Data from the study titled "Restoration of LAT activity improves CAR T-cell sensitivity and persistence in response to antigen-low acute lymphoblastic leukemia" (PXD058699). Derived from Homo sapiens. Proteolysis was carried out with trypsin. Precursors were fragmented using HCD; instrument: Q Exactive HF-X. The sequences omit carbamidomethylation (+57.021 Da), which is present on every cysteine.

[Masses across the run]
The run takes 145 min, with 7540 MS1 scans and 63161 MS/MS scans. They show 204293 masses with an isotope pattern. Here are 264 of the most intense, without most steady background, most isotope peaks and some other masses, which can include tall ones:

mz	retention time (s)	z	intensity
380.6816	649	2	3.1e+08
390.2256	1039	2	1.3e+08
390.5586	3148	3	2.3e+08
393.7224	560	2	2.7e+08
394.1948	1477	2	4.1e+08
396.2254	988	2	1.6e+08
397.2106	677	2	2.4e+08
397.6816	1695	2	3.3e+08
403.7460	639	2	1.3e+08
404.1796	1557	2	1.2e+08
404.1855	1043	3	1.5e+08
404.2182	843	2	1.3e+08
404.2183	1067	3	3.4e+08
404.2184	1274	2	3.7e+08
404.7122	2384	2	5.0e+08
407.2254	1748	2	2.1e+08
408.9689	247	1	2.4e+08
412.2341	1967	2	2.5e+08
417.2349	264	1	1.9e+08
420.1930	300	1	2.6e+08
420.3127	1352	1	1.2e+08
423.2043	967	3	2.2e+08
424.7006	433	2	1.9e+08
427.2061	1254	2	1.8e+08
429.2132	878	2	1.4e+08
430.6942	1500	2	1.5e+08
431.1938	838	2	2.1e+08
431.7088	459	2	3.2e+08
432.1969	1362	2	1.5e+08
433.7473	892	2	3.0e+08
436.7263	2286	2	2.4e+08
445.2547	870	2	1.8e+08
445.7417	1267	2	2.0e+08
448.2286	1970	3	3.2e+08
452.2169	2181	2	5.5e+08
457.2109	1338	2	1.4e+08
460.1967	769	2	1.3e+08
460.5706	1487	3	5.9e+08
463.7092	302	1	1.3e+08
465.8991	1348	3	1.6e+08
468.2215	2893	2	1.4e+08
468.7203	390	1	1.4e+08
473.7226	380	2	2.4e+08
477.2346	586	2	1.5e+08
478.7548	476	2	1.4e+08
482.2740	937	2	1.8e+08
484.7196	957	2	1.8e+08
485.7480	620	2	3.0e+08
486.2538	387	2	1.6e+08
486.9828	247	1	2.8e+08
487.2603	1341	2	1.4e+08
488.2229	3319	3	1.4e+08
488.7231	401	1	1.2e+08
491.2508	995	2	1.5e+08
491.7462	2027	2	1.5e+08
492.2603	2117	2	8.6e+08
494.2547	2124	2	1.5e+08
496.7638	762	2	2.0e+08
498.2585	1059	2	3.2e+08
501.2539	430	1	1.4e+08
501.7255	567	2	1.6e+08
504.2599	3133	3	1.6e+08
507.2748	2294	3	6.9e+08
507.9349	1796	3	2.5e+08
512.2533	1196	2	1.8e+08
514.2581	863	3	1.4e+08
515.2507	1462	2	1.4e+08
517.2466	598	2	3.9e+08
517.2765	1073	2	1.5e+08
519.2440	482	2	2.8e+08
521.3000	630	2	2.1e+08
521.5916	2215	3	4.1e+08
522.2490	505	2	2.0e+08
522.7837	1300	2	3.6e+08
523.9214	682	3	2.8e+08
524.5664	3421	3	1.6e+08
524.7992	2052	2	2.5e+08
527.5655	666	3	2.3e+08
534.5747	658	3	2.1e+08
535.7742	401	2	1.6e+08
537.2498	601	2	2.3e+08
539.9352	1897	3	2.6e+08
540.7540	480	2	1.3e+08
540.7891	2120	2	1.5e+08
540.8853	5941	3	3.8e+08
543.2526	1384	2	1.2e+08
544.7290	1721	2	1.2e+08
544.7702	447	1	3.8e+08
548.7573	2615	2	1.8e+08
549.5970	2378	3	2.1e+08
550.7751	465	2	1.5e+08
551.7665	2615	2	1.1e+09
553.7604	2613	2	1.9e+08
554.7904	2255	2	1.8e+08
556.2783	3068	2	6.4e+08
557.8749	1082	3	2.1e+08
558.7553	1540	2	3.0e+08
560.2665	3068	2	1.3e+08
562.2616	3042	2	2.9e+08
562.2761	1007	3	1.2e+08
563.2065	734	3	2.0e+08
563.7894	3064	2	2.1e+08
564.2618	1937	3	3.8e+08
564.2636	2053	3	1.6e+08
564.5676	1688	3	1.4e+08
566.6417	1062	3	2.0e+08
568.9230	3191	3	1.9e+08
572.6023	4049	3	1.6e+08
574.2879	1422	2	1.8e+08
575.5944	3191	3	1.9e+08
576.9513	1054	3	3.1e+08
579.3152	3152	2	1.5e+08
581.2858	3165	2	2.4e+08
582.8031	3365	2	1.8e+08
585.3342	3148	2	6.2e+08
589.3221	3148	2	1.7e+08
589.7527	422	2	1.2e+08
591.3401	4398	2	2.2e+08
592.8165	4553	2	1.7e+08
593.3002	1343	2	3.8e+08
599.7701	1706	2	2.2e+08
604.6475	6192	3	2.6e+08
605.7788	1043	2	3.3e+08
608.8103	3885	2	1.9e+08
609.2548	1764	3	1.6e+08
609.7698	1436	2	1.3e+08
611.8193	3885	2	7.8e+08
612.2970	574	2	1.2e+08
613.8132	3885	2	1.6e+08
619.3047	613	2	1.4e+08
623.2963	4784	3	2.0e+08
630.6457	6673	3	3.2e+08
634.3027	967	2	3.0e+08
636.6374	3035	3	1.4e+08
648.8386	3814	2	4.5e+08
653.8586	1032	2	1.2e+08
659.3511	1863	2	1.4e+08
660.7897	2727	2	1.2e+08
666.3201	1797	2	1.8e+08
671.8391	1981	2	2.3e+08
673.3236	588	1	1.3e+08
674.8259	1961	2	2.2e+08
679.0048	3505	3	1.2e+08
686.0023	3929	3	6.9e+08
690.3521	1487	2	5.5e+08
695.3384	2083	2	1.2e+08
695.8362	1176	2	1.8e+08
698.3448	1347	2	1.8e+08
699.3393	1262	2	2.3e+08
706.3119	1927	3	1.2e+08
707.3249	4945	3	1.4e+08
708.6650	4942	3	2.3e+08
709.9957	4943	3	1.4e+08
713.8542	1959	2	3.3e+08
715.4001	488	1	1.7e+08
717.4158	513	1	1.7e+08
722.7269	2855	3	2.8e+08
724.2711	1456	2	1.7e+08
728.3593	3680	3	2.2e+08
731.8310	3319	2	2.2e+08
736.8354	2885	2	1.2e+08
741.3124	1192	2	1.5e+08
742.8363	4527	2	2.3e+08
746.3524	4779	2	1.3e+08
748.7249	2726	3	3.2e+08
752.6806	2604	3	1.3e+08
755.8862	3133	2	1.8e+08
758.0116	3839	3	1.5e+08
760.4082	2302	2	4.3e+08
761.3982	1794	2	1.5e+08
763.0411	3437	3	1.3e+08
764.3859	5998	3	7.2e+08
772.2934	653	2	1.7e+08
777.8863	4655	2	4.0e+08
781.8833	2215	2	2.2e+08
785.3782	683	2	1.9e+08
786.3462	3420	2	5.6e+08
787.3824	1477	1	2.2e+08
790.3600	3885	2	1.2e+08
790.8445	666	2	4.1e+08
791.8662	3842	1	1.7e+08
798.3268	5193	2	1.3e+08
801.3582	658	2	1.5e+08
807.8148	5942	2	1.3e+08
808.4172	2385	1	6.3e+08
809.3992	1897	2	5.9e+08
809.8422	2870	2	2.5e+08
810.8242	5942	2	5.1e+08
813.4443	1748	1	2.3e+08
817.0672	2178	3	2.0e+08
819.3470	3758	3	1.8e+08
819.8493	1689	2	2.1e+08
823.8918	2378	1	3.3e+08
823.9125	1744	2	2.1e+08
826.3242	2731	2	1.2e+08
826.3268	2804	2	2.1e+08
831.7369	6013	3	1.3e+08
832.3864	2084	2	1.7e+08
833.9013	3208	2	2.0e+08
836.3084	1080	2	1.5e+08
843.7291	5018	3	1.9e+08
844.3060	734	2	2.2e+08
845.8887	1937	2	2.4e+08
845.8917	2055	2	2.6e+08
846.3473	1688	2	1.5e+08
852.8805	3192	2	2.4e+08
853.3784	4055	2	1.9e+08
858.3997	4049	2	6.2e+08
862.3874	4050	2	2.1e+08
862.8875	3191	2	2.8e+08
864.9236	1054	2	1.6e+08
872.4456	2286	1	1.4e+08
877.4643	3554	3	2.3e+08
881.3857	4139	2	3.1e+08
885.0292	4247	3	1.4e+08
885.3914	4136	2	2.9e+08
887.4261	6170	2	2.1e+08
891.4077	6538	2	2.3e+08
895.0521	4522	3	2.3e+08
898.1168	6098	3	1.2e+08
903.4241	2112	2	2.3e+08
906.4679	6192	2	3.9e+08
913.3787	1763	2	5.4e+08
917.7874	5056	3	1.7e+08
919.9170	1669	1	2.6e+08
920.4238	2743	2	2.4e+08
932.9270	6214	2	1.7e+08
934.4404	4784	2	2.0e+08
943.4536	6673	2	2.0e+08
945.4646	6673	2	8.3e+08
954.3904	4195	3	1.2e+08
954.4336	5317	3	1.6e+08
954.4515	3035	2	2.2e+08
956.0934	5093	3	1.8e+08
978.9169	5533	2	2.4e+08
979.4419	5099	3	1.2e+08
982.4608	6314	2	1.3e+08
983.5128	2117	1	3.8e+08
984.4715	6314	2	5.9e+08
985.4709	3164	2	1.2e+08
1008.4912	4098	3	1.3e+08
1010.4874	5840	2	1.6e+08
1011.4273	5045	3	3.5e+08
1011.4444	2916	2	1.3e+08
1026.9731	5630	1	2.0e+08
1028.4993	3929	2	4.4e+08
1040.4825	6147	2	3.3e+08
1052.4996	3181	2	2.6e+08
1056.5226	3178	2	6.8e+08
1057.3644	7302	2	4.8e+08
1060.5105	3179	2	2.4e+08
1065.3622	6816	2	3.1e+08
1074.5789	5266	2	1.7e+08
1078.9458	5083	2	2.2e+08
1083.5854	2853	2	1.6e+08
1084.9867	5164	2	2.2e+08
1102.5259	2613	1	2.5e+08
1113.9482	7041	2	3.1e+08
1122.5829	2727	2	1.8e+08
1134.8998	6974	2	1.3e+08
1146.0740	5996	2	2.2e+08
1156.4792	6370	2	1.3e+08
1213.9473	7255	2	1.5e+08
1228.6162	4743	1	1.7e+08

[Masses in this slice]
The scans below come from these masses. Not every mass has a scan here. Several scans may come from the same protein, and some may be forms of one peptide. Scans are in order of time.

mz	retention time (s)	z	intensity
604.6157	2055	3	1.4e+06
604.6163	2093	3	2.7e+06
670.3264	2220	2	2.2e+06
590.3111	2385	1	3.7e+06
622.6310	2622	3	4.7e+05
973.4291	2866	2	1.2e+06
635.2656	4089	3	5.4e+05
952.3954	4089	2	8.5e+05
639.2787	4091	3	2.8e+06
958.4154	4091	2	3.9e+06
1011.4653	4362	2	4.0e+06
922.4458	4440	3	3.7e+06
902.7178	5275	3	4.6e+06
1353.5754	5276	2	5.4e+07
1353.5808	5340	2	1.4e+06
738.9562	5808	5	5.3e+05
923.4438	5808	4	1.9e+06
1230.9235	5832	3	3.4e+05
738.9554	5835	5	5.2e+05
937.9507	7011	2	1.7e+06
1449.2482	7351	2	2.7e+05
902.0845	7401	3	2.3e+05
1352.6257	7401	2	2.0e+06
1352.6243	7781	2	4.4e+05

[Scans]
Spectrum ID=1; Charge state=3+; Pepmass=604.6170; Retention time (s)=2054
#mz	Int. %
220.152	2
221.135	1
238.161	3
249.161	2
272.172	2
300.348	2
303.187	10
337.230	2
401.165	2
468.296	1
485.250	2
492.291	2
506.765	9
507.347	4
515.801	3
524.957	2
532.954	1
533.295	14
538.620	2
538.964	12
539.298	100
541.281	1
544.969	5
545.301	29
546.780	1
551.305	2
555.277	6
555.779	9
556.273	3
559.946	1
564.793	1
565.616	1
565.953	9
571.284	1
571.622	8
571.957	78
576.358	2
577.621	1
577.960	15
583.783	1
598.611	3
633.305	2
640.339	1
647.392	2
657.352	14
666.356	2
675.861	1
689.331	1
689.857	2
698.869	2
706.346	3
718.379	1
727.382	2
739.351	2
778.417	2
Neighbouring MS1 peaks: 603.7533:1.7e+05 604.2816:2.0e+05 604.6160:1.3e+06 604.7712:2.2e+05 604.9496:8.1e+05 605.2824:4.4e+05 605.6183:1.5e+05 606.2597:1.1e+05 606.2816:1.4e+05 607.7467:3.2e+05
Peak assignments: 238.16 -> y2+ +GR(+6), 337.23 -> y3+ +V, 541.28 -> y10++, 706.35 -> y14++, 220.15 -> b2+ +R(+6)G, 401.17 -> b3+ +T(ph), 221.14 -> y2-NH3+, 576.36 -> y6-H3PO4+, 647.39 -> y7-H3PO4+, 492.29 -> y10-H3PO4++, 657.35 -> y14-H3PO4++, 303.19 -> b3-H3PO4+, 633.31 -> b7-H3PO4+, 485.25 -> b10-H3PO4++, 689.33 -> b14-H3PO4++, 571.96 -> precursor-H3PO4+++, 598.61 -> precursor-H2O+++
Top hit: R(+6)GT(ph)GGSESSR(+6)AS(ph)GLVGR(+6), 70%
Protein: SUN domain-containing protein 2 (SUN2, Q9UH99), if the peptide is right

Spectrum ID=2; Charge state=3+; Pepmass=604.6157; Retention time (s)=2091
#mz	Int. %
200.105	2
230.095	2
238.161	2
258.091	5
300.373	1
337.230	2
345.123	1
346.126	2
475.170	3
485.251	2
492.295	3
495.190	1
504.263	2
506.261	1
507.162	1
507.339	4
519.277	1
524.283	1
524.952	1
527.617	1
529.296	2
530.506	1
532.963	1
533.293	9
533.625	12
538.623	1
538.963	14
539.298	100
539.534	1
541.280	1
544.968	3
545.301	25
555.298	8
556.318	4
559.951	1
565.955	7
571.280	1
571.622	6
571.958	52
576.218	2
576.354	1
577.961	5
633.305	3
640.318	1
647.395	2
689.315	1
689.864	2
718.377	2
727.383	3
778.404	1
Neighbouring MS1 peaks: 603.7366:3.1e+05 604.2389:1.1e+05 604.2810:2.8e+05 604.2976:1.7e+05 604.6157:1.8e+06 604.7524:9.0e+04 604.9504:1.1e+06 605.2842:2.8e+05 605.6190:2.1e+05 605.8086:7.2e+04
Peak assignments: 238.16 -> y2+ +GR(+6), 337.23 -> y3+ +V, 507.34 -> y5+ +GL, 541.28 -> y10++, 689.32 -> y12++ +S(ph)E, 576.35 -> y6-H3PO4+, 647.40 -> y7-H3PO4+, 492.30 -> y10-H3PO4++, 640.32 -> y12-H3PO4++, 504.26 -> b6-H3PO4+, 633.31 -> b7-H3PO4+, 485.25 -> b10-H3PO4++, 571.96 -> precursor-H3PO4+++
Top hit: R(+6)GTGGS(ph)ESSR(+6)AS(ph)GLVGR(+6), 70% / R(+6)GT(ph)GGSESSR(+6)AS(ph)GLVGR(+6), 20%
Localization is not certain.
Protein: SUN domain-containing protein 2 (SUN2, Q9UH99)

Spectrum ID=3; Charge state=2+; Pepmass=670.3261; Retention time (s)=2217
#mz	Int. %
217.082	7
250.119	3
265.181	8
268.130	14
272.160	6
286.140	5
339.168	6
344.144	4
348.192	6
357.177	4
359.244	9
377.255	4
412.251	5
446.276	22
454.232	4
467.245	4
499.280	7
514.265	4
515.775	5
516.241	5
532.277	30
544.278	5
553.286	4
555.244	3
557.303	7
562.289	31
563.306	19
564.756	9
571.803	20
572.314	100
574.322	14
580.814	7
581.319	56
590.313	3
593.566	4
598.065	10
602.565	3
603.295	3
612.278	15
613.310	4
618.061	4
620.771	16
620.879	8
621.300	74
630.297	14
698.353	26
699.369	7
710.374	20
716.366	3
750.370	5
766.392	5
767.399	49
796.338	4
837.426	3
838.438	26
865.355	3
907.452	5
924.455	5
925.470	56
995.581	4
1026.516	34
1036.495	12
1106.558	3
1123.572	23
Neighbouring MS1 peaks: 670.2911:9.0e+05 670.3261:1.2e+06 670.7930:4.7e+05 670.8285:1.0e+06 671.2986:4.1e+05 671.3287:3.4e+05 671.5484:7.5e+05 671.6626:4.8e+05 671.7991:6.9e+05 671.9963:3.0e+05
Peak assignments: 265.18 -> y2+ +NK(+4), 412.25 -> y3+ +F, 499.28 -> y4+ +S, 710.37 -> y6+ +PN, 767.40 -> y7+ +G, 838.44 -> y8+ +A, 925.47 -> y9+ +S, 1026.52 -> y10+ +T, 1123.57 -> y11+ +P, 562.29 -> y11++, 217.08 -> b2+ +DT, 750.37 -> y7-NH3+, 907.45 -> y9-H2O+, 454.23 -> y9-H2O++, 553.29 -> y11-H2O++, 555.24 -> b6-H2O+, 286.14 -> a3+, 357.18 -> int(PTSA)
Top hit: DTPTSAGPNSFNK(+4), 99%
Protein: PEST proteolytic signal-containing nuclear protein (PCNP, Q8WW12)

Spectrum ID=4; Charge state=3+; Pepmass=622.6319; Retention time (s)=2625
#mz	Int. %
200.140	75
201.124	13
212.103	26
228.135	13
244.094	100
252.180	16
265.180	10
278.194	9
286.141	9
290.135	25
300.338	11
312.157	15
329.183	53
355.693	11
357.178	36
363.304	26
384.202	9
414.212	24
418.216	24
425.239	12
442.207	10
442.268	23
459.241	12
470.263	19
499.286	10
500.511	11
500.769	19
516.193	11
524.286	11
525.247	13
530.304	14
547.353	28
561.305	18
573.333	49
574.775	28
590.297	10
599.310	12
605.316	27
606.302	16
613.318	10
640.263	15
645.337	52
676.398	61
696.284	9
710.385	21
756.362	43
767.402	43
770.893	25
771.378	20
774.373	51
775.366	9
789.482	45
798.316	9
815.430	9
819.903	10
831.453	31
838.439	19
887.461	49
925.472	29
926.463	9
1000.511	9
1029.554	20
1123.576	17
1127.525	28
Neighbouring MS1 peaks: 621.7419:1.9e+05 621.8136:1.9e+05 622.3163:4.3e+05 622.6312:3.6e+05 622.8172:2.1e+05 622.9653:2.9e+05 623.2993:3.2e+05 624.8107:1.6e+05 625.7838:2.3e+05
Against scan 3, this peptide measures about 526.24 Da heavier. The peaks in common include scan 3's y2+, y4+, y6+, y7+, y8+, y9+ and y11+.
Peak assignments: 265.18 -> y2+ +NK(+4), 499.29 -> y4+ +SF, 613.32 -> y5+ +N, 710.39 -> y6+ +P, 355.69 -> y6++, 767.40 -> y7+ +G, 384.20 -> y7++, 838.44 -> y8+ +A, 925.47 -> y9+ +S, 1123.58 -> y11+ +PT, 228.14 -> b2+ +NI, 770.89 -> y15-H3PO4++, 645.34 -> b6-H3PO4+, 200.14 -> a2+, 286.14 -> int(PTS), 357.18 -> int(PTSA), 516.19 -> int(GR(+6)DT(ph))
Top hit: NIGR(+6)DT(ph)PTSAGPNSFNK(+4), 98%
Protein: PEST proteolytic signal-containing nuclear protein (PCNP, Q8WW12)

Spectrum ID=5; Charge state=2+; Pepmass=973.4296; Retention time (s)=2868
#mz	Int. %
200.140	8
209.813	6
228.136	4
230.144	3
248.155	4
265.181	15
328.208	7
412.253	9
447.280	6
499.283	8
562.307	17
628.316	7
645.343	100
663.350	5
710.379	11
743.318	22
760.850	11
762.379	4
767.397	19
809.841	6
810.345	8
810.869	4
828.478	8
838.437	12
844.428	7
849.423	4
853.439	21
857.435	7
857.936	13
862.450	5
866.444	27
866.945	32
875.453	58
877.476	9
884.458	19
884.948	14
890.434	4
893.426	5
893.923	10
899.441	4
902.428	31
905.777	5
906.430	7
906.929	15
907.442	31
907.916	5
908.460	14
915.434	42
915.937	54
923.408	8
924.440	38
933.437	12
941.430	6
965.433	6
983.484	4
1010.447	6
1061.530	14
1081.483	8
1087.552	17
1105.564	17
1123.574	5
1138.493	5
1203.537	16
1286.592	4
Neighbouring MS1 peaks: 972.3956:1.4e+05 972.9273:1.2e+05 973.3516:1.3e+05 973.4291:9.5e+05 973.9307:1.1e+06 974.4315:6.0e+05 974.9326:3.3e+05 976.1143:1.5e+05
Compared with scan 4, the neutral mass is about 79.97 Da heavier. Recurring here: scan 4's b2+, y2+, y4+, y6+, y7+ and y8+. Shifted by that mass: that scan's y11+ to 1203.54.
Peak assignments: 265.18 -> y2+ +NK(+4), 412.25 -> y3+ +F, 499.28 -> y4+ +S, 710.38 -> y6+ +PN, 767.40 -> y7+ +G, 838.44 -> y8+ +A, 1203.54 -> y11+ +PTS(ph), 228.14 -> b2+ +NI, 447.28 -> b4+ +GR(+6), 562.31 -> b5+ +D, 743.32 -> b6+ +T(ph), 941.43 -> b8+ +PT, 248.16 -> y2-NH3+, 1105.56 -> y11-H3PO4+, 1286.59 -> y12-H3PO4+, 810.87 -> y15-H3PO4++, 645.34 -> b6-H3PO4+, 923.41 -> b8-H2O+, 1010.45 -> b9-H3PO4+, 1081.48 -> b10-H3PO4+, 1138.49 -> b11-H3PO4+, 200.14 -> a2+, 924.44 -> precursor-H3PO4++
Top hit: NIGR(+6)DT(ph)PTS(ph)AGPNSFNK(+4), 70% / NIGR(+6)DT(ph)PT(ph)SAGPNSFNK(+4), 25%
Localization is not certain.
Protein: PEST proteolytic signal-containing nuclear protein (PCNP, Q8WW12)

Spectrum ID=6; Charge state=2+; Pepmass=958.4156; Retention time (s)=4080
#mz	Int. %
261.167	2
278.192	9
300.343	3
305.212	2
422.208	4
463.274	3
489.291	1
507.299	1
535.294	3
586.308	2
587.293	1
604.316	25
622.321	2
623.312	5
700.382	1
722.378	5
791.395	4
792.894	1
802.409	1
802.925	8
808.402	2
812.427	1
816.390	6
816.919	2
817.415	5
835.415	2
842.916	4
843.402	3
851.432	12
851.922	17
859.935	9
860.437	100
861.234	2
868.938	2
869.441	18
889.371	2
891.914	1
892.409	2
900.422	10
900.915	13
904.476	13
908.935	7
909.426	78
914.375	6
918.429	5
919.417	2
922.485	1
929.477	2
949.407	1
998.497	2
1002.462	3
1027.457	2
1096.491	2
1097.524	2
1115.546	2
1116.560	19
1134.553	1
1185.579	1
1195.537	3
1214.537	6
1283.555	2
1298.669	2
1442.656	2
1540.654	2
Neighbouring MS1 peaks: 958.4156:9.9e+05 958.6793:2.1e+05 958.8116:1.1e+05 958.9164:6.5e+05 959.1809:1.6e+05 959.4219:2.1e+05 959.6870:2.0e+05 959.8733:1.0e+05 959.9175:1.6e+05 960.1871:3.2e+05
Peak assignments: 278.19 -> y2+ +PR(+6), 463.27 -> y4+ +GQ, 623.31 -> y5+ +C, 722.38 -> y6+ +V, 889.37 -> y7+ +S(ph), 1002.46 -> y8+ +L, 1214.54 -> y10+ +PD, 900.92 -> y15++, 422.21 -> b4+, 535.29 -> b5+ +L, 914.38 -> b8+ +S(ph)PD, 1027.46 -> b9+ +L, 261.17 -> y2-NH3+, 791.40 -> y7-H3PO4+, 904.48 -> y8-H3PO4+, 1116.56 -> y10-H3PO4+, 1283.56 -> y11-H3PO4+, 808.40 -> y14-H3PO4++, 851.92 -> y15-H3PO4++, 604.32 -> b6-H3PO4+, 816.39 -> b8-H3PO4+, 929.48 -> b9-H3PO4+, 1096.49 -> b10-H3PO4+, 1195.54 -> b11-H3PO4+, 1540.65 -> b14-H3PO4+, 507.30 -> a5+, 909.43 -> precursor-H3PO4++, 949.41 -> precursor-H2O++
Top hit: DSGR(+6)LS(ph)PDLS(ph)VCGQPR(+6), 99%
Protein: Serine/threonine-protein kinase haspin (HASPIN, Q8TF76)

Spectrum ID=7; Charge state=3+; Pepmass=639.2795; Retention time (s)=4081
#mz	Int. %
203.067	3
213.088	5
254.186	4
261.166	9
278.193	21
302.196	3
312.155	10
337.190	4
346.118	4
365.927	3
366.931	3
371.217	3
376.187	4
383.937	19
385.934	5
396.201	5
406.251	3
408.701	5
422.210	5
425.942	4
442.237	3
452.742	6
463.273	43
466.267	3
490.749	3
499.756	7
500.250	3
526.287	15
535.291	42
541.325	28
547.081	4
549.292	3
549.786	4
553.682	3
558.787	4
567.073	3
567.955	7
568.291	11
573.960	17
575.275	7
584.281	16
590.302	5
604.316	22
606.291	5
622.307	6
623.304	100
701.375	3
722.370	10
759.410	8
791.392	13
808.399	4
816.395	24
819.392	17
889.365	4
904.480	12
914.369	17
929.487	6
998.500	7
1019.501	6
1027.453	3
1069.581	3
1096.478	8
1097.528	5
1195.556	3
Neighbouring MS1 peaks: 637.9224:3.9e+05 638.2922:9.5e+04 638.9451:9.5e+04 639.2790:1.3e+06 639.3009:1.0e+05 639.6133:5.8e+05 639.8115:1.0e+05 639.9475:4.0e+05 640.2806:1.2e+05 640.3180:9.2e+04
The same neutral mass as scan 6, at another charge and at about the same time. Shared peaks include scan 6's b5+, b8+, b9+, y2+, y4+, y5+, y6+ and y7+.
Peak assignments: 278.19 -> y2+ +PR(+6), 406.25 -> y3+ +Q, 463.27 -> y4+ +G, 623.30 -> y5+ +C, 312.16 -> y5++, 722.37 -> y6+ +V, 889.37 -> y7+ +S(ph), 203.07 -> b2+ +DS, 422.21 -> b4+ +GR(+6), 535.29 -> b5+ +L, 914.37 -> b8+ +S(ph)PD, 1027.45 -> b9+ +L, 261.17 -> y2-NH3+, 791.39 -> y7-H3PO4+, 396.20 -> y7-H3PO4++, 904.48 -> y8-H3PO4+, 452.74 -> y8-H3PO4++, 1019.50 -> y9-H3PO4+, 558.79 -> y10-H3PO4++, 808.40 -> y14-H3PO4++, 604.32 -> b6-H3PO4+, 701.38 -> b7-H3PO4+, 816.40 -> b8-H3PO4+, 408.70 -> b8-H3PO4++, 929.49 -> b9-H3PO4+, 1096.48 -> b10-H3PO4+, 1195.56 -> b11-H3PO4+, 213.09 -> int(PD), 346.12 -> int(CGQ)
Top hit: DSGR(+6)LS(ph)PDLS(ph)VCGQPR(+6), 99%
Protein: Serine/threonine-protein kinase haspin (HASPIN, Q8TF76)

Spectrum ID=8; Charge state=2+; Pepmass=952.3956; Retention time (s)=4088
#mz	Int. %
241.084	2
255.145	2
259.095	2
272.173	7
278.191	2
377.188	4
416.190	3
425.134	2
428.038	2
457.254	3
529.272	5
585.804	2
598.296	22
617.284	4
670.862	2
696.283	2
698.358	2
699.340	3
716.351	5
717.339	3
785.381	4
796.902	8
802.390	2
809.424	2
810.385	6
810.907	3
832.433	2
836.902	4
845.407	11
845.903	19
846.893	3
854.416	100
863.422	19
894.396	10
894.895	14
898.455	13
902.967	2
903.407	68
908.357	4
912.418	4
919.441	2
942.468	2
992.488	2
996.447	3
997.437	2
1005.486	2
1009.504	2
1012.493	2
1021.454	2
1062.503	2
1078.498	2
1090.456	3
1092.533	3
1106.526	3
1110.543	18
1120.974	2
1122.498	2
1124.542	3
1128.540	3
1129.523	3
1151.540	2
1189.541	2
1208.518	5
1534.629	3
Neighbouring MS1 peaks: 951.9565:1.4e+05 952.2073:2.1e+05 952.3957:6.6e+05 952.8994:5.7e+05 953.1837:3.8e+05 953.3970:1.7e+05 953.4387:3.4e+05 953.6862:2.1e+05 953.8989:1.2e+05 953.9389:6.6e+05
Peak assignments: 272.17 -> y2+ +PR, 457.25 -> y4+ +GQ, 617.28 -> y5+ +C, 716.35 -> y6+ +V, 996.45 -> y8+ +LS(ph), 1208.52 -> y10+ +PD, 894.90 -> y15++, 416.19 -> b4+, 529.27 -> b5+ +L, 696.28 -> b6+ +S(ph), 908.36 -> b8+ +PD, 1021.45 -> b9+ +L, 255.15 -> y2-NH3+, 785.38 -> y7-H3PO4+, 898.46 -> y8-H3PO4+, 1110.54 -> y10-H3PO4+, 802.39 -> y14-H3PO4++, 845.90 -> y15-H3PO4++, 598.30 -> b6-H3PO4+, 810.39 -> b8-H3PO4+, 1090.46 -> b10-H3PO4+, 1189.54 -> b11-H3PO4+, 1534.63 -> b14-H3PO4+, 903.41 -> precursor-H3PO4++
Top hit: DSGRLS(ph)PDLS(ph)VCGQPR, 99%
Protein: Serine/threonine-protein kinase haspin (HASPIN, Q8TF76)

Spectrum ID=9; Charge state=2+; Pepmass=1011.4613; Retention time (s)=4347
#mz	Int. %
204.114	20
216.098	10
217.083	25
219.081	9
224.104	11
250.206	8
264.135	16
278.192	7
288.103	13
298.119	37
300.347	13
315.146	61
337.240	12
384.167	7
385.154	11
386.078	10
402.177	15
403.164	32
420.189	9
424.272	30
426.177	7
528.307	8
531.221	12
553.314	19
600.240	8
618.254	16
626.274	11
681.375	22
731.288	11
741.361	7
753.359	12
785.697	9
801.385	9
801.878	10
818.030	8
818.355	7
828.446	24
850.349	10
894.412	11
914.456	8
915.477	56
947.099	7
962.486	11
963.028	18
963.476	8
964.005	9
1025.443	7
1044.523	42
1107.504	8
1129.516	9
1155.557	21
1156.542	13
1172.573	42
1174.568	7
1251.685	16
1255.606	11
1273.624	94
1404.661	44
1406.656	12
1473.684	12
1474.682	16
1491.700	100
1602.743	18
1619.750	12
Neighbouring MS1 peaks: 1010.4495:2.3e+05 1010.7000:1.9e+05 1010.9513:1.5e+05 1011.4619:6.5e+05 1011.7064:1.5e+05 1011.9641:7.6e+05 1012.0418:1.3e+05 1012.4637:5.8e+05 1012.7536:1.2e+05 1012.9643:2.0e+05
Peak assignments: 250.21 -> y2+ +VK(+4), 337.24 -> y3+ +S, 424.27 -> y4+ +S, 553.31 -> y5+ +E, 681.38 -> y6+ +Q, 828.45 -> y7+ +F, 915.48 -> y8+ +S, 1044.52 -> y9+ +E, 1172.57 -> y10+ +Q, 1273.62 -> y11+ +T, 1404.66 -> y12+ +M, 1491.70 -> y13+ +S, 1619.75 -> y14+ +Q, 217.08 -> b2+ +SE, 403.16 -> b3+ +W, 531.22 -> b4+ +Q, 618.25 -> b5+ +S, 850.35 -> b7+ +MT, 1155.56 -> y10-NH3+, 1255.61 -> y11-H2O+, 1473.68 -> y13-H2O+, 1474.68 -> y13-NH3+, 1602.74 -> y14-NH3+, 801.39 -> y14-H2O++, 801.88 -> y14-NH3++, 894.41 -> y15-H2O++, 385.15 -> b3-H2O+, 600.24 -> b5-H2O+, 731.29 -> b6-H2O+, 216.10 -> int(QS), 219.08 -> int(SM), 315.15 -> int(WQ), 384.17 -> int(WQS-H2O), 402.18 -> int(WQS)
Top hit: SEWQSMTQESFQESSVK(+4), 99%
Protein: SUN domain-containing protein 2 (SUN2, Q9UH99)

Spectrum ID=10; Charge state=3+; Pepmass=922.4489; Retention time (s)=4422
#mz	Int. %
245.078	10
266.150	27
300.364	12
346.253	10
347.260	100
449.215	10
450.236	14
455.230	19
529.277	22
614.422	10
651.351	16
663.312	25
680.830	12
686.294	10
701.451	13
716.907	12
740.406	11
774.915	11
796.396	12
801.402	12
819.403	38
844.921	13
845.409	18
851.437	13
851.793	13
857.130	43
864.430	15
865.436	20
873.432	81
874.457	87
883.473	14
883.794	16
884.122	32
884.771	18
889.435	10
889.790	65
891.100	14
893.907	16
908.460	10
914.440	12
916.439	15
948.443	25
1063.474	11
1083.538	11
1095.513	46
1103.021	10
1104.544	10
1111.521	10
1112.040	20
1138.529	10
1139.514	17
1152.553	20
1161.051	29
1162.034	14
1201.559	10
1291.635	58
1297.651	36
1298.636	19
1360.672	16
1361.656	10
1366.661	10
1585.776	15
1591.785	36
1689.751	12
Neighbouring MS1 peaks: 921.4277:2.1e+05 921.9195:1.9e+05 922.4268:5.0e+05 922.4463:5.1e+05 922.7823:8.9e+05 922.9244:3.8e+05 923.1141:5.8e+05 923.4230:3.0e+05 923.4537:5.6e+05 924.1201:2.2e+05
Peak assignments: none
Top hit: not identified

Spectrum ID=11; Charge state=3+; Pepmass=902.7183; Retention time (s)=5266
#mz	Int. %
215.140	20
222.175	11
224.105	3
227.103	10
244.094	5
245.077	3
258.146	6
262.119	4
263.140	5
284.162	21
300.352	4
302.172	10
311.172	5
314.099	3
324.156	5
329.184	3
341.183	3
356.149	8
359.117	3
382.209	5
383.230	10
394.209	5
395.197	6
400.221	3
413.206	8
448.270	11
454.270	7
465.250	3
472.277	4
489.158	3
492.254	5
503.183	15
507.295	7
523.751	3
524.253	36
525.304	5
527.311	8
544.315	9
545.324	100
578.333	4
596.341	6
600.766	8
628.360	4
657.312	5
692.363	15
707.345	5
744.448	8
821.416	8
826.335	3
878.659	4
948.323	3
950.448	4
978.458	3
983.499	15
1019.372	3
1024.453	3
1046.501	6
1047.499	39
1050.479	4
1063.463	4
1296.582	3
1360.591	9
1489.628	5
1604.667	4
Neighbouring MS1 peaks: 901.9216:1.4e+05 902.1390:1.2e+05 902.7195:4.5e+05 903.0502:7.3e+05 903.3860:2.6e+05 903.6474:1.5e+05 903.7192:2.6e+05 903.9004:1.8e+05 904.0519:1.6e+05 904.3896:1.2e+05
Peak assignments: 222.18 -> y2+ +AK(+4), 448.27 -> y4+ +PE, 545.32 -> y5+ +P, 692.36 -> y6+ +M(ox), 950.45 -> y8+ +EE, 1047.50 -> y9+ +P, 524.25 -> y9++, 215.14 -> b2+ +TL, 302.17 -> b3+ +S, 472.28 -> b5+ +VA, 527.31 -> y5-H2O+, 628.36 -> y6-CH4SO+, 983.50 -> y9-CH4SO+, 492.25 -> y9-CH4SO++, 1360.59 -> y12-H3PO4+, 1489.63 -> y13-H3PO4+, 1604.67 -> y14-H3PO4+, 284.16 -> b3-H2O+, 383.23 -> b4-H2O+, 454.27 -> b5-H2O+, 525.30 -> b6-H2O+, 596.34 -> b7-H2O+, 227.10 -> int(EP), 244.09 -> int(NE), 245.08 -> int(ED), 258.15 -> int(SVA), 262.12 -> int(FN), 324.16 -> int(PPE), 329.18 -> int(SVAA), 356.15 -> int(EPE), 395.20 -> int(PPEA), 503.18 -> int(PEEM(ox))
Top hit: TLSVAAAFNEDEDS(ph)EPEEM(ox)PPEAK(+4), 99%
Protein: PEST proteolytic signal-containing nuclear protein (PCNP, Q8WW12)

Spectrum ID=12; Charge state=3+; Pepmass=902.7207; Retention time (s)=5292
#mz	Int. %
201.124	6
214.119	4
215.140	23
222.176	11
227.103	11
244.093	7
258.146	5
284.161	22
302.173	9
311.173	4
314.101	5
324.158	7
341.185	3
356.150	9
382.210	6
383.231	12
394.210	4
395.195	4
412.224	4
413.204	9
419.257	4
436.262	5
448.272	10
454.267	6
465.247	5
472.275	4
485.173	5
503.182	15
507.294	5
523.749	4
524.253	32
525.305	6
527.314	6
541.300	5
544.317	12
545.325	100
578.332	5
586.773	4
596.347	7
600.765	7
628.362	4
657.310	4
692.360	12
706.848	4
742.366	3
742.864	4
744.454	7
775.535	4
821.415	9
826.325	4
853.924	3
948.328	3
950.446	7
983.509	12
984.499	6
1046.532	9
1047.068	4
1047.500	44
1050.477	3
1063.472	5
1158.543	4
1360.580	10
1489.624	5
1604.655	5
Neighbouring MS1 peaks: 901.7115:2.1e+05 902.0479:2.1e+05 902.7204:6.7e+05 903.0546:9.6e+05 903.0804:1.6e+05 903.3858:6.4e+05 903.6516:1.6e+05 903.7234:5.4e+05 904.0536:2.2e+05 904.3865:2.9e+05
Same precursor as scan 11 and at about the same time. Recurring here: that scan's b5+, y2+, y4+, y5+, y6+, y8+, y9+ and y9++.
Peak assignments: 222.18 -> y2+ +AK(+4), 448.27 -> y4+ +PE, 545.33 -> y5+ +P, 692.36 -> y6+ +M(ox), 950.45 -> y8+ +EE, 1047.50 -> y9+ +P, 524.25 -> y9++, 215.14 -> b2+ +TL, 302.17 -> b3+ +S, 472.28 -> b5+ +VA, 527.31 -> y5-H2O+, 628.36 -> y6-CH4SO+, 1360.58 -> y12-H3PO4+, 1489.62 -> y13-H3PO4+, 1604.66 -> y14-H3PO4+, 284.16 -> b3-H2O+, 383.23 -> b4-H2O+, 454.27 -> b5-H2O+, 525.31 -> b6-H2O+, 596.35 -> b7-H2O+, 201.12 -> int(LS), 214.12 -> int(AAA), 227.10 -> int(EP), 244.09 -> int(NE), 258.15 -> int(SVA), 324.16 -> int(PPE), 395.20 -> int(PPEA), 503.18 -> int(PEEM(ox))
Top hit: TLSVAAAFNEDEDS(ph)EPEEM(ox)PPEAK(+4), 99%
Protein: PEST proteolytic signal-containing nuclear protein (PCNP, Q8WW12)

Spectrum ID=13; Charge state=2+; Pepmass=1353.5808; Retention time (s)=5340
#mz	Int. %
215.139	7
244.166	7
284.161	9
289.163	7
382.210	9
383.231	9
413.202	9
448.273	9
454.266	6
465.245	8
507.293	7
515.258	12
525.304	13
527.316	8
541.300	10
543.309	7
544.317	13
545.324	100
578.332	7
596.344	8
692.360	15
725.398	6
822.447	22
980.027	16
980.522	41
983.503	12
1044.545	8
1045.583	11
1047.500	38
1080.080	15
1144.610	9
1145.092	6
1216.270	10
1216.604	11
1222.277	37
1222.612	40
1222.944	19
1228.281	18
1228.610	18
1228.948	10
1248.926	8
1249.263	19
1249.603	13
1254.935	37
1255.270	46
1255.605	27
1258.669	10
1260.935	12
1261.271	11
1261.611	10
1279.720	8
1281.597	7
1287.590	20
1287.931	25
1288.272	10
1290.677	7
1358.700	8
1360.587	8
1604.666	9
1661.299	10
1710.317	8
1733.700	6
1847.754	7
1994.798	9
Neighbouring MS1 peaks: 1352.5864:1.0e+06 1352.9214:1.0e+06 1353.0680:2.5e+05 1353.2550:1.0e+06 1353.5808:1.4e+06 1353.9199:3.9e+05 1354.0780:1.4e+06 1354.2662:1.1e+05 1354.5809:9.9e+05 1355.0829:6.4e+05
The same neutral mass as scan 12, in a different charge state. Recurring here: that scan's b2+, y4+, y5+, y6+ and y9+.
Peak assignments: 448.27 -> y4+, 545.32 -> y5+ +P, 692.36 -> y6+ +M(ox), 1047.50 -> y9+ +PEE, 215.14 -> b2+ +TL, 543.31 -> b6+, 527.32 -> y5-H2O+, 983.50 -> y9-CH4SO+, 1360.59 -> y12-H3PO4+, 1604.67 -> y14-H3PO4+, 1733.70 -> y15-H3PO4+, 1847.75 -> y16-H3PO4+, 1994.80 -> y17-H3PO4+, 284.16 -> b3-H2O+, 383.23 -> b4-H2O+, 454.27 -> b5-H2O+, 525.30 -> b6-H2O+, 596.34 -> b7-H2O+
Top hit: TLSVAAAFNEDEDS(ph)EPEEM(ox)PPEAK(+4), 90%
Protein: PEST proteolytic signal-containing nuclear protein (PCNP, Q8WW12)

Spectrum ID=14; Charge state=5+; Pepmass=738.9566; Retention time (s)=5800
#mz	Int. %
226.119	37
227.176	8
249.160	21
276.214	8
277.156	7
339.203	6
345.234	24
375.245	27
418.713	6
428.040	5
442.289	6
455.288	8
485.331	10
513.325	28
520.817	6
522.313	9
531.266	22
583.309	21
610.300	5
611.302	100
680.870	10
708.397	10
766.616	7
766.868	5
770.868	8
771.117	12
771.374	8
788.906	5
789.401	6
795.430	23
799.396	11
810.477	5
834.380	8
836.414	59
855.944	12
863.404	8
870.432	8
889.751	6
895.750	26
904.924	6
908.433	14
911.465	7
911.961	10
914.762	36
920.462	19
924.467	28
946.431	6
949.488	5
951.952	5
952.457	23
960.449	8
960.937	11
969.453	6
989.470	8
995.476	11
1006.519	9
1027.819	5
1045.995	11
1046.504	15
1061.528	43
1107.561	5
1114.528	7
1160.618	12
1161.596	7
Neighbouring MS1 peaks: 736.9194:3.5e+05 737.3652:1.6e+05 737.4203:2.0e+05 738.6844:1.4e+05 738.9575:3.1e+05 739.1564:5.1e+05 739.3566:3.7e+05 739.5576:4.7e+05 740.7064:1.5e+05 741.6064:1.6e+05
Peak assignments: 375.25 -> y3+ +PPR(+6), 522.31 -> y4+ +F, 708.40 -> y5+ +W, 795.43 -> y6+ +S, 924.47 -> y7+ +E, 1061.53 -> y8+ +H, 531.27 -> y8++, 680.87 -> y11++ +SLV, 788.91 -> y13++ +SE, 870.43 -> y14++ +Y, 951.95 -> y15++ +Y, 995.48 -> y16++ +S, 1046.00 -> y17++ +T, 1114.53 -> y18++ +H, 834.38 -> y21+++ +SDA, 863.40 -> y22+++ +S, 895.75 -> y23+++ +P, 914.76 -> y24+++ +G, 952.46 -> y25+++ +L, 276.21 -> b2+ +R(+6)L, 611.30 -> b5+ +S(ph)PA, 836.41 -> b7+ +PQ, 418.71 -> b7++, 949.49 -> b8+ +L, 1006.52 -> b9+ +G, 345.23 -> b3-H3PO4+, 442.29 -> b4-H3PO4+, 513.33 -> b5-H3PO4+, 583.31 -> a5+, 226.12 -> int(PQ), 339.20 -> int(PQL), 789.40 -> y13++ 13C, 1046.50 -> y17++ 13C
Top hit: R(+6)LS(ph)PAPQLGPSSDAHTSYYSESLVHESWFPPR(+6), 99%
Protein: SUN domain-containing protein 2 (SUN2, Q9UH99)

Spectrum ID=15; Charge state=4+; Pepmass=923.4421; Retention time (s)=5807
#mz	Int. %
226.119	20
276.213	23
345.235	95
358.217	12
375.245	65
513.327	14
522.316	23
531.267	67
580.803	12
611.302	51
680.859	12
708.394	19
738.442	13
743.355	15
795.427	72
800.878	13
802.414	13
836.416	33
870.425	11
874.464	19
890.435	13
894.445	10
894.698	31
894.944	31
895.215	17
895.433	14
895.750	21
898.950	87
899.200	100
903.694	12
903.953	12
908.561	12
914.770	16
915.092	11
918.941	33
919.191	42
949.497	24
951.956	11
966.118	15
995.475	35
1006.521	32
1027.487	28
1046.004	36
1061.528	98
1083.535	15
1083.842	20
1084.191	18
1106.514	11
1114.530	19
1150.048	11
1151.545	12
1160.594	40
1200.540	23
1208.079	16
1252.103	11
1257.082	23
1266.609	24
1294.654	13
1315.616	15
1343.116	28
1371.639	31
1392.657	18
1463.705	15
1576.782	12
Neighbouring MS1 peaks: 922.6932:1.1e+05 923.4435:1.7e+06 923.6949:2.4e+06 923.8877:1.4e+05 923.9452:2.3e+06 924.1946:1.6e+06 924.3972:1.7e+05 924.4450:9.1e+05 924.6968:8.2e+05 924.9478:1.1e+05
Same neutral mass as scan 14, in a different charge state and at about the same time. Shared peaks include scan 14's y8++, y11++, y14++, y15++, y16++, y17++, y18++ and y23+++.
Peak assignments: 375.25 -> y3+ +PPR(+6), 522.32 -> y4+ +F, 708.39 -> y5+ +W, 795.43 -> y6+ +S, 1061.53 -> y8+ +HE, 531.27 -> y8++, 1160.59 -> y9+ +V, 580.80 -> y9++, 680.86 -> y11++ +SL, 1576.78 -> y13+ +SE, 870.43 -> y14++ +Y, 951.96 -> y15++ +Y, 995.48 -> y16++ +S, 1046.00 -> y17++ +T, 1114.53 -> y18++ +H, 743.36 -> y18+++, 1150.05 -> y19++ +A, 1343.12 -> y23++, 895.75 -> y23+++, 1371.64 -> y24++ +G, 1027.49 -> y27+++ +PQL, 276.21 -> b2+ +R(+6)L, 611.30 -> b5+ +S(ph)PA, 836.42 -> b7+ +PQ, 949.50 -> b8+ +L, 1006.52 -> b9+ +G, 1392.66 -> b13+, 1463.71 -> b14+ +A, 800.88 -> b15++ +H, 1315.62 -> b24++, 966.12 -> b26+++ +HE, 358.22 -> y3-NH3+, 345.24 -> b3-H3PO4+, 513.33 -> b5-H3PO4+, 738.44 -> b7-H3PO4+, 802.41 -> b16-H3PO4++, 1200.54 -> b22-H2O++, 1257.08 -> b23-H2O++, 898.95 -> precursor-H3PO4++++, 918.94 -> precursor-H2O++++, 919.19 -> precursor-NH3++++, 226.12 -> int(PQ), 899.20 -> precursor-H3PO4++++ 13C
Top hit: R(+6)LS(ph)PAPQLGPSSDAHTSYYSESLVHESWFPPR(+6), 99%
Protein: SUN domain-containing protein 2 (SUN2, Q9UH99)

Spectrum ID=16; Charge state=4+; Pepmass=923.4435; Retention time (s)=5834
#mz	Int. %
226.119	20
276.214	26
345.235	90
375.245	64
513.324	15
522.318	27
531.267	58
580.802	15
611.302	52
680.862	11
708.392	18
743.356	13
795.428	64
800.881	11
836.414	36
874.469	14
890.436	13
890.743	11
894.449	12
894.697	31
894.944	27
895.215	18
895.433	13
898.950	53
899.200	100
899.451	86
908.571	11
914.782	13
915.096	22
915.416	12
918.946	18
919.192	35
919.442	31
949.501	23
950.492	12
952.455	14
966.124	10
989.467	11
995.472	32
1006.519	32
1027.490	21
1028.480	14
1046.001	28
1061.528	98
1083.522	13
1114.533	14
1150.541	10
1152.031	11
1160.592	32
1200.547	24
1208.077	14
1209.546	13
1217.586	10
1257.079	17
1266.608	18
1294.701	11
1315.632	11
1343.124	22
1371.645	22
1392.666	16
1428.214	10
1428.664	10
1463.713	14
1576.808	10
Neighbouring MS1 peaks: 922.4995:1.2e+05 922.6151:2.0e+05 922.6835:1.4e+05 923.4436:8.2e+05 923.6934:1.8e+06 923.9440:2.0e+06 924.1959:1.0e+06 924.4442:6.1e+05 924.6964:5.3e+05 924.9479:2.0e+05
The same neutral mass as scan 14, in a different charge state. The peaks in common include that scan's y6+, y8+, y8++, y11++, y16++, y17++, y18++ and y25+++.
Peak assignments: 375.25 -> y3+ +PPR(+6), 522.32 -> y4+ +F, 708.39 -> y5+ +W, 795.43 -> y6+ +S, 1061.53 -> y8+ +HE, 531.27 -> y8++, 1160.59 -> y9+ +V, 580.80 -> y9++, 680.86 -> y11++ +SL, 995.47 -> y16++, 1046.00 -> y17++ +T, 1114.53 -> y18++ +H, 743.36 -> y18+++, 1343.12 -> y23++, 1371.65 -> y24++ +G, 952.46 -> y25+++ +L, 1027.49 -> y27+++ +PQ, 1083.52 -> y29+++ +PA, 276.21 -> b2+ +R(+6)L, 611.30 -> b5+ +S(ph)PA, 836.41 -> b7+ +PQ, 949.50 -> b8+ +L, 1006.52 -> b9+ +G, 1392.67 -> b13+, 1463.71 -> b14+ +A, 800.88 -> b15++ +H, 1209.55 -> b22++, 1315.63 -> b24++ +LV, 966.12 -> b26+++ +HE, 345.24 -> b3-H3PO4+, 513.32 -> b5-H3PO4+, 1294.70 -> b13-H3PO4+, 1200.55 -> b22-H2O++, 1257.08 -> b23-H2O++, 898.95 -> precursor-H3PO4++++, 918.95 -> precursor-H2O++++, 919.19 -> precursor-NH3++++, 226.12 -> int(PQ), 899.20 -> precursor-H3PO4++++ 13C, 899.45 -> precursor-H3PO4++++ 13C2, 919.44 -> precursor-NH3++++ 13C
Top hit: R(+6)LS(ph)PAPQLGPSSDAHTSYYSESLVHESWFPPR(+6), 99%
Protein: SUN domain-containing protein 2 (SUN2, Q9UH99)

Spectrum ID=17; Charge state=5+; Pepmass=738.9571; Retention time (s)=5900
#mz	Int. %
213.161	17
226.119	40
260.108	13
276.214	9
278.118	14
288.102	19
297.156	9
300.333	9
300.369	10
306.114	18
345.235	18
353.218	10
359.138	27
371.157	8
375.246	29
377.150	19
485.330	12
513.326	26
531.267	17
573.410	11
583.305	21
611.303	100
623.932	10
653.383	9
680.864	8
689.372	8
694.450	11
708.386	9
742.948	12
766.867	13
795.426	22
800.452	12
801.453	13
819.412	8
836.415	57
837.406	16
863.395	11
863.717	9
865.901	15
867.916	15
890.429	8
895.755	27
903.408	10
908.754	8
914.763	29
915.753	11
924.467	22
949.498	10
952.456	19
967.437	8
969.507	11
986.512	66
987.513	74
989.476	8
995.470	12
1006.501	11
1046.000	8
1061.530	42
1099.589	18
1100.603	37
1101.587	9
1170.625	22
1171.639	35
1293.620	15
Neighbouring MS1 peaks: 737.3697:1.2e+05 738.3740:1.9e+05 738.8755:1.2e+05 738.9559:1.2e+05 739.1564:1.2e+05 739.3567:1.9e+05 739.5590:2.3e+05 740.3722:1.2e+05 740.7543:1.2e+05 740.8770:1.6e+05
Same precursor as scan 14, but 2 min later. Recurring here: scan 14's y8++, y11++, y16++, y17++, y22+++, y23+++, y24+++ and y25+++.
Peak assignments: 375.25 -> y3+ +PPR(+6), 708.39 -> y5+ +WF, 795.43 -> y6+ +S, 924.47 -> y7+ +E, 1061.53 -> y8+ +H, 531.27 -> y8++, 680.86 -> y11++ +SLV, 995.47 -> y16++, 1046.00 -> y17++ +T, 863.40 -> y22+++, 895.76 -> y23+++ +P, 914.76 -> y24+++ +G, 952.46 -> y25+++ +L, 276.21 -> b2+ +R(+6)L, 611.30 -> b5+ +S(ph)PA, 836.42 -> b7+ +PQ, 949.50 -> b8+ +L, 345.24 -> b3-H3PO4+, 513.33 -> b5-H3PO4+, 967.44 -> b18-H2O++, 583.31 -> a5+, 213.16 -> int(LV), 226.12 -> int(PQ), 297.16 -> int(APQ)
Top hit: R(+6)LS(ph)PAPQLGPSSDAHTSYYSESLVHESWFPPR(+6), 90%
Protein: SUN domain-containing protein 2 (SUN2, Q9UH99)

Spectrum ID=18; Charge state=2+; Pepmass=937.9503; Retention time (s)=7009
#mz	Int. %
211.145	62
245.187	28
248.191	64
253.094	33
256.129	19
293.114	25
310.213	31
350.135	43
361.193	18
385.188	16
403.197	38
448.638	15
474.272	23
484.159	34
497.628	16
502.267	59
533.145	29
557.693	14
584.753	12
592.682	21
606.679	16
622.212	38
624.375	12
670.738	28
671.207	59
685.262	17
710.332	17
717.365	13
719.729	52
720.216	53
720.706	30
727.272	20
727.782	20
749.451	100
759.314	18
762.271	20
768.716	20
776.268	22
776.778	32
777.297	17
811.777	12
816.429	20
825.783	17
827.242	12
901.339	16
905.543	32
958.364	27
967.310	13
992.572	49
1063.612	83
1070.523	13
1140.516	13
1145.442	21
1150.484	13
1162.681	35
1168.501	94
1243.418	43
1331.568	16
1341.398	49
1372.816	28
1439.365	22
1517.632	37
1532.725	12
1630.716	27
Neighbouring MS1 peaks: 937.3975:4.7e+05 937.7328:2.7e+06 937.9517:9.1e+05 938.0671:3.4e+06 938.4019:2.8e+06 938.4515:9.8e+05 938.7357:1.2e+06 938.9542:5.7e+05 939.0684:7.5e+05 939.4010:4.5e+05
Peak assignments: 245.19 -> y2+ +IL, 685.26 -> b5+, 901.34 -> b7+ +SE, 958.36 -> b8+ +G, 1168.50 -> b10+ +PI, 584.75 -> b10++, 1331.57 -> b11+ +Y, 1517.63 -> b13+ +EG, 759.31 -> b13++, 1630.72 -> b14+ +L, 361.19 -> b3-H3PO4+, 1070.52 -> b10-H3PO4+, 1150.48 -> b10-H2O+, 710.33 -> b13-H3PO4++, 1532.73 -> b14-H3PO4+
Top hit: R(+6)ES(ph)PESEGPIYEGLIL, 95%
Protein: Vacuolar protein sorting-associated protein 35 (VPS35, Q96QK1)

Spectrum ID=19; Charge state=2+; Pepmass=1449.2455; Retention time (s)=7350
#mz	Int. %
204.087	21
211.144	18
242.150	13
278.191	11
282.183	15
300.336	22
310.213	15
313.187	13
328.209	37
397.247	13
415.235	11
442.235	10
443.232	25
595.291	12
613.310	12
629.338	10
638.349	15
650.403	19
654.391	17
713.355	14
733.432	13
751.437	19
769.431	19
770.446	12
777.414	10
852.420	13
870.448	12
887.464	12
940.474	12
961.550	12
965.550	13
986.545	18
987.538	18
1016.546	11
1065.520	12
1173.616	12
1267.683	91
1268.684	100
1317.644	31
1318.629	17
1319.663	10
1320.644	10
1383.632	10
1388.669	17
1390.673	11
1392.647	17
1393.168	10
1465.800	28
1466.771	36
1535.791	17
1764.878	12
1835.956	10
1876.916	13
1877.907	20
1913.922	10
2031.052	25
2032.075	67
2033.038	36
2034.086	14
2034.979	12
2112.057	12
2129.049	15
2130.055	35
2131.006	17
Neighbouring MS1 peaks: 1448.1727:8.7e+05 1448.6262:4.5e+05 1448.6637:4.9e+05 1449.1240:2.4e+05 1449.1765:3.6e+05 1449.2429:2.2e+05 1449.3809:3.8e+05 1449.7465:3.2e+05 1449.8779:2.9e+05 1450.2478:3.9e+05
Peak assignments: 328.21 -> y2+ +FR(+6), 443.23 -> y3+ +D, 629.34 -> y5+ +SV, 986.55 -> y8+ +PLF, 1267.68 -> y11+ +PPS, 2129.05 -> y19+, 282.18 -> b3+ +APL, 638.35 -> b7-H2O+, 751.44 -> b8-H2O+, 310.21 -> int(PLV), 397.25 -> int(PLVS), 1268.68 -> y11+ 13C, 2130.06 -> y19+ 13C
Top hit: APLVSSTLPVATQS(ph)PTPPSPLFSVDFR(+6), 70% / APLVSSTLPVAT(ph)QSPTPPSPLFSVDFR(+6), 15%
Localization is not certain.
Protein: Roquin-2 (RC3H2, Q9HBD1)

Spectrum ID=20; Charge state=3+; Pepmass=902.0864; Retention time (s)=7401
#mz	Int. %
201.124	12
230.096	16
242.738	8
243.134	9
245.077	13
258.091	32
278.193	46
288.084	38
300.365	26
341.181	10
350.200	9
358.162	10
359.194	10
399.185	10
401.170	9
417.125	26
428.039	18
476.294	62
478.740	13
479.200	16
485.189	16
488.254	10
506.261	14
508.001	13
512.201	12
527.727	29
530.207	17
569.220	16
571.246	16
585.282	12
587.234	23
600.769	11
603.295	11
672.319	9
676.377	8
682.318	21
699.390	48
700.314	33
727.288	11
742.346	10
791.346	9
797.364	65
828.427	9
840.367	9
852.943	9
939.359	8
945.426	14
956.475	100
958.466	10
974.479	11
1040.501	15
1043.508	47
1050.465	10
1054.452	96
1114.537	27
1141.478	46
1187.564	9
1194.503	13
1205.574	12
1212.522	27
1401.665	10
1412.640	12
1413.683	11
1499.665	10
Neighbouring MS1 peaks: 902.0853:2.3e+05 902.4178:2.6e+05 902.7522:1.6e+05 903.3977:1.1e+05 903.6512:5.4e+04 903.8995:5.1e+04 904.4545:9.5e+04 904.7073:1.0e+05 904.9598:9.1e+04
Peak assignments: 278.19 -> y2+ +PR(+6), 476.29 -> y4+ +PT, 797.36 -> y7+ +PGS(ph), 399.19 -> y7++, 479.20 -> y8++ +C, 1054.45 -> y9+ +P, 527.73 -> y9++, 1141.48 -> y10+ +S, 571.25 -> y10++, 1212.52 -> y11+ +A, 1412.64 -> y13+ +SL, 1499.67 -> y14+ +S, 288.08 -> b3+ +DGD, 417.13 -> b4+ +E, 530.21 -> b5+ +L, 587.23 -> b6+ +G, 700.31 -> b7+ +I, 945.43 -> b10+ +SAS, 1205.57 -> b12+ +LF, 699.39 -> y7-H3PO4+, 350.20 -> y7-H3PO4++, 956.48 -> y9-H3PO4+, 478.74 -> y9-H3PO4++, 1043.51 -> y10-H3PO4+, 1114.54 -> y11-H3PO4+, 1194.50 -> y11-H2O+, 1401.67 -> y14-H3PO4+, 512.20 -> b5-H2O+, 569.22 -> b6-H2O+, 840.37 -> b9-H2O+, 1040.50 -> b11-H2O+, 1187.56 -> b12-H2O+, 672.32 -> a7+, 201.12 -> int(IS), 230.10 -> int(PC-CO), 243.13 -> int(EL), 245.08 -> int(DE), 258.09 -> int(PC), 358.16 -> int(DEL), 359.19 -> int(ISAS)
Top hit: DGDELGISASLFSSLASPCPGS(ph)PTPR(+6), 98%
Protein: Serine/threonine-protein kinase haspin (HASPIN, Q8TF76)

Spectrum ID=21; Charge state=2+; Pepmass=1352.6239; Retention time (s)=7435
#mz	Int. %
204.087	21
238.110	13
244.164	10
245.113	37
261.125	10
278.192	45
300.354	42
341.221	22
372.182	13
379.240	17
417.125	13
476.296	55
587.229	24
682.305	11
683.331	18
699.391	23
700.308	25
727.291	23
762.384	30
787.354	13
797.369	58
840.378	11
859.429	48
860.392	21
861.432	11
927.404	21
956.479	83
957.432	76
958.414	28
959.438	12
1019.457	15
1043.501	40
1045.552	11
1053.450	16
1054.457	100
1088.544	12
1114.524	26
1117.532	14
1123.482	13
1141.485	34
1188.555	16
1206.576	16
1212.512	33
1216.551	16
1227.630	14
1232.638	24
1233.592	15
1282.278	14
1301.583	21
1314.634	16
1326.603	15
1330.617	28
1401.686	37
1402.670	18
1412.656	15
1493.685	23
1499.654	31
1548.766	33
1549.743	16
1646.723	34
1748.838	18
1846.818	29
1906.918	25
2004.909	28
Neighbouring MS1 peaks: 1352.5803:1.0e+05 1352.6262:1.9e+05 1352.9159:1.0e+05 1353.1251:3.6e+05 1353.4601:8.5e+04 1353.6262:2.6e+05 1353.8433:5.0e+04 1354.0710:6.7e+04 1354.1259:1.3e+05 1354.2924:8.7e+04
Same neutral mass as scan 20, in a different charge state. Recurring here: that scan's y2+, y4+, y7+, y9+, y10+, y11+, y13+ and y14+.
Peak assignments: 278.19 -> y2+ +PR(+6), 379.24 -> y3+ +T, 476.30 -> y4+ +P, 797.37 -> y7+ +PGS(ph), 1054.46 -> y9+ +PC, 1141.49 -> y10+ +S, 1212.51 -> y11+ +A, 1412.66 -> y13+ +SL, 1499.65 -> y14+ +S, 1646.72 -> y15+ +F, 1846.82 -> y17+ +SL, 959.44 -> y18++ +A, 417.13 -> b4+, 587.23 -> b6+ +LG, 700.31 -> b7+ +I, 787.35 -> b8+ +S, 2004.91 -> b20+, 699.39 -> y7-H3PO4+, 859.43 -> y8-H3PO4+, 956.48 -> y9-H3PO4+, 1043.50 -> y10-H3PO4+, 1123.48 -> y10-H2O+, 1114.52 -> y11-H3PO4+, 1227.63 -> y12-H3PO4+, 1314.63 -> y13-H3PO4+, 1401.69 -> y14-H3PO4+, 1548.77 -> y15-H3PO4+, 1748.84 -> y17-H3PO4+, 1906.92 -> y19-H3PO4+, 682.31 -> b7-H2O+, 840.38 -> b9-H2O+, 927.40 -> b10-H2O+
Top hit: DGDELGISASLFSSLASPCPGS(ph)PTPR(+6), 98%
Protein: Serine/threonine-protein kinase haspin (HASPIN, Q8TF76)

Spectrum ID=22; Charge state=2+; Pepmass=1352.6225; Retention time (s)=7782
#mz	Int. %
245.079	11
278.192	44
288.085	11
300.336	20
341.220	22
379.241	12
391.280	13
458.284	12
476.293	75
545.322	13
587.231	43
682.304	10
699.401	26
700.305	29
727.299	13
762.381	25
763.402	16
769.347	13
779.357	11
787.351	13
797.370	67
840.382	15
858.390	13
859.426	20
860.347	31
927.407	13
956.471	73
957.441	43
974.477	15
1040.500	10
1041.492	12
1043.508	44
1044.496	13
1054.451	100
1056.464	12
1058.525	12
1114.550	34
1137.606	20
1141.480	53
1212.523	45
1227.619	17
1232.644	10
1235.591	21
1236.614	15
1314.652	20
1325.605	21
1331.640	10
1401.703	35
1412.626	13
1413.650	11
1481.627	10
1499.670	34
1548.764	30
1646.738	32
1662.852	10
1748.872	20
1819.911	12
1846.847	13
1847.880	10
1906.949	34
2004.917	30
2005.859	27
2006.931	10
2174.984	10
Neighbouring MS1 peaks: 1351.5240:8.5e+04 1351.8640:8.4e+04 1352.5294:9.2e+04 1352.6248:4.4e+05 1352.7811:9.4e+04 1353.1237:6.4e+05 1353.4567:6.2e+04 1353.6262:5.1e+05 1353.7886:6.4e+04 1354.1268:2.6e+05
Same precursor as scan 21, but 6 min later. Recurring here: scan 21's y7+, y9+, y10+, y11+, y13+, y14+, y15+ and y17+.
Peak assignments: 278.19 -> y2+ +PR(+6), 379.24 -> y3+ +T, 476.29 -> y4+ +P, 797.37 -> y7+ +PGS(ph), 1054.45 -> y9+ +PC, 1141.48 -> y10+ +S, 1212.52 -> y11+ +A, 1325.61 -> y12+ +L, 1412.63 -> y13+ +S, 1499.67 -> y14+ +S, 1646.74 -> y15+ +F, 1846.85 -> y17+ +SL, 288.09 -> b3+ +DGD, 587.23 -> b6+ +ELG, 700.31 -> b7+ +I, 787.35 -> b8+ +S, 858.39 -> b9+ +A, 2004.92 -> b20+, 458.28 -> y4-H2O+, 545.32 -> y5-H3PO4+, 699.40 -> y7-H3PO4+, 779.36 -> y7-H2O+, 859.43 -> y8-H3PO4+, 956.47 -> y9-H3PO4+, 1043.51 -> y10-H3PO4+, 1114.55 -> y11-H3PO4+, 1227.62 -> y12-H3PO4+, 1314.65 -> y13-H3PO4+, 1401.70 -> y14-H3PO4+, 1548.76 -> y15-H3PO4+, 1748.87 -> y17-H3PO4+, 1819.91 -> y18-H3PO4+, 1906.95 -> y19-H3PO4+, 682.30 -> b7-H2O+, 769.35 -> b8-H2O+, 840.38 -> b9-H2O+, 927.41 -> b10-H2O+, 1040.50 -> b11-H2O+, 245.08 -> int(DE)
Top hit: DGDELGISASLFSSLASPCPGS(ph)PTPR(+6), 98%
Protein: Serine/threonine-protein kinase haspin (HASPIN, Q8TF76)

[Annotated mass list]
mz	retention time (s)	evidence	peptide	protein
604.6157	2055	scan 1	R(+6)GT(ph)GGSESSR(+6)AS(ph)GLVGR(+6) (uncertain)	SUN2, if the peptide is right
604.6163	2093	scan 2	R(+6)GTGGS(ph)ESSR(+6)AS(ph)GLVGR(+6) (site uncertain)	SUN2
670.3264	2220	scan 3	DTPTSAGPNSFNK(+4)	PCNP
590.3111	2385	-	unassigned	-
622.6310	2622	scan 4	NIGR(+6)DT(ph)PTSAGPNSFNK(+4)	PCNP
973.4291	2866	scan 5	NIGR(+6)DT(ph)PTS(ph)AGPNSFNK(+4) (site uncertain)	PCNP
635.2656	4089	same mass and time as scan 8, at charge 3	DSGRLS(ph)PDLS(ph)VCGQPR	HASPIN
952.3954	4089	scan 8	DSGRLS(ph)PDLS(ph)VCGQPR	HASPIN
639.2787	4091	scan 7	DSGR(+6)LS(ph)PDLS(ph)VCGQPR(+6)	HASPIN
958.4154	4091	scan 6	DSGR(+6)LS(ph)PDLS(ph)VCGQPR(+6)	HASPIN
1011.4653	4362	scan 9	SEWQSMTQESFQESSVK(+4)	SUN2
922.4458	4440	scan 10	unassigned	-
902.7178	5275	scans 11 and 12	TLSVAAAFNEDEDS(ph)EPEEM(ox)PPEAK(+4)	PCNP
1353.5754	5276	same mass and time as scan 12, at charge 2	TLSVAAAFNEDEDS(ph)EPEEM(ox)PPEAK(+4)	PCNP
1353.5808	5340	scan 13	TLSVAAAFNEDEDS(ph)EPEEM(ox)PPEAK(+4)	PCNP
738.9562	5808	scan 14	R(+6)LS(ph)PAPQLGPSSDAHTSYYSESLVHESWFPPR(+6)	SUN2
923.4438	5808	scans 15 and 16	R(+6)LS(ph)PAPQLGPSSDAHTSYYSESLVHESWFPPR(+6)	SUN2
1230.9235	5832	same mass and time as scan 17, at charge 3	R(+6)LS(ph)PAPQLGPSSDAHTSYYSESLVHESWFPPR(+6)	SUN2
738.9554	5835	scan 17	R(+6)LS(ph)PAPQLGPSSDAHTSYYSESLVHESWFPPR(+6)	SUN2
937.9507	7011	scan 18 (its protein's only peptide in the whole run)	R(+6)ES(ph)PESEGPIYEGLIL	VPS35 (rests on one peptide)
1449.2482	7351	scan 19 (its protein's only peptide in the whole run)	APLVSSTLPVATQS(ph)PTPPSPLFSVDFR(+6) (site uncertain)	RC3H2 (rests on one peptide)
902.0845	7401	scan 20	DGDELGISASLFSSLASPCPGS(ph)PTPR(+6)	HASPIN
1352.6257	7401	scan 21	DGDELGISASLFSSLASPCPGS(ph)PTPR(+6)	HASPIN
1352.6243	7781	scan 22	DGDELGISASLFSSLASPCPGS(ph)PTPR(+6)	HASPIN

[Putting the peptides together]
- Scans 2, 9, 14, 15, 16 and 17: 3 peptides of SUN domain-containing protein 2 (SUN2, Q9UH99). These scans cover residues 52-83, 105-121 and 393-409 of its 717 residues. Scan 1 may belong here too.
- Scans 3, 4, 5, 11, 12 and 13: 3 peptides of PEST proteolytic signal-containing nuclear protein (PCNP, Q8WW12). These scans cover residues 106-129 and 134-150 of its 178 residues.
- Scans 6, 7, 8, 20, 21 and 22: 2 peptides of Serine/threonine-protein kinase haspin (HASPIN, Q8TF76). These scans cover residues 142-183 of its 798 residues.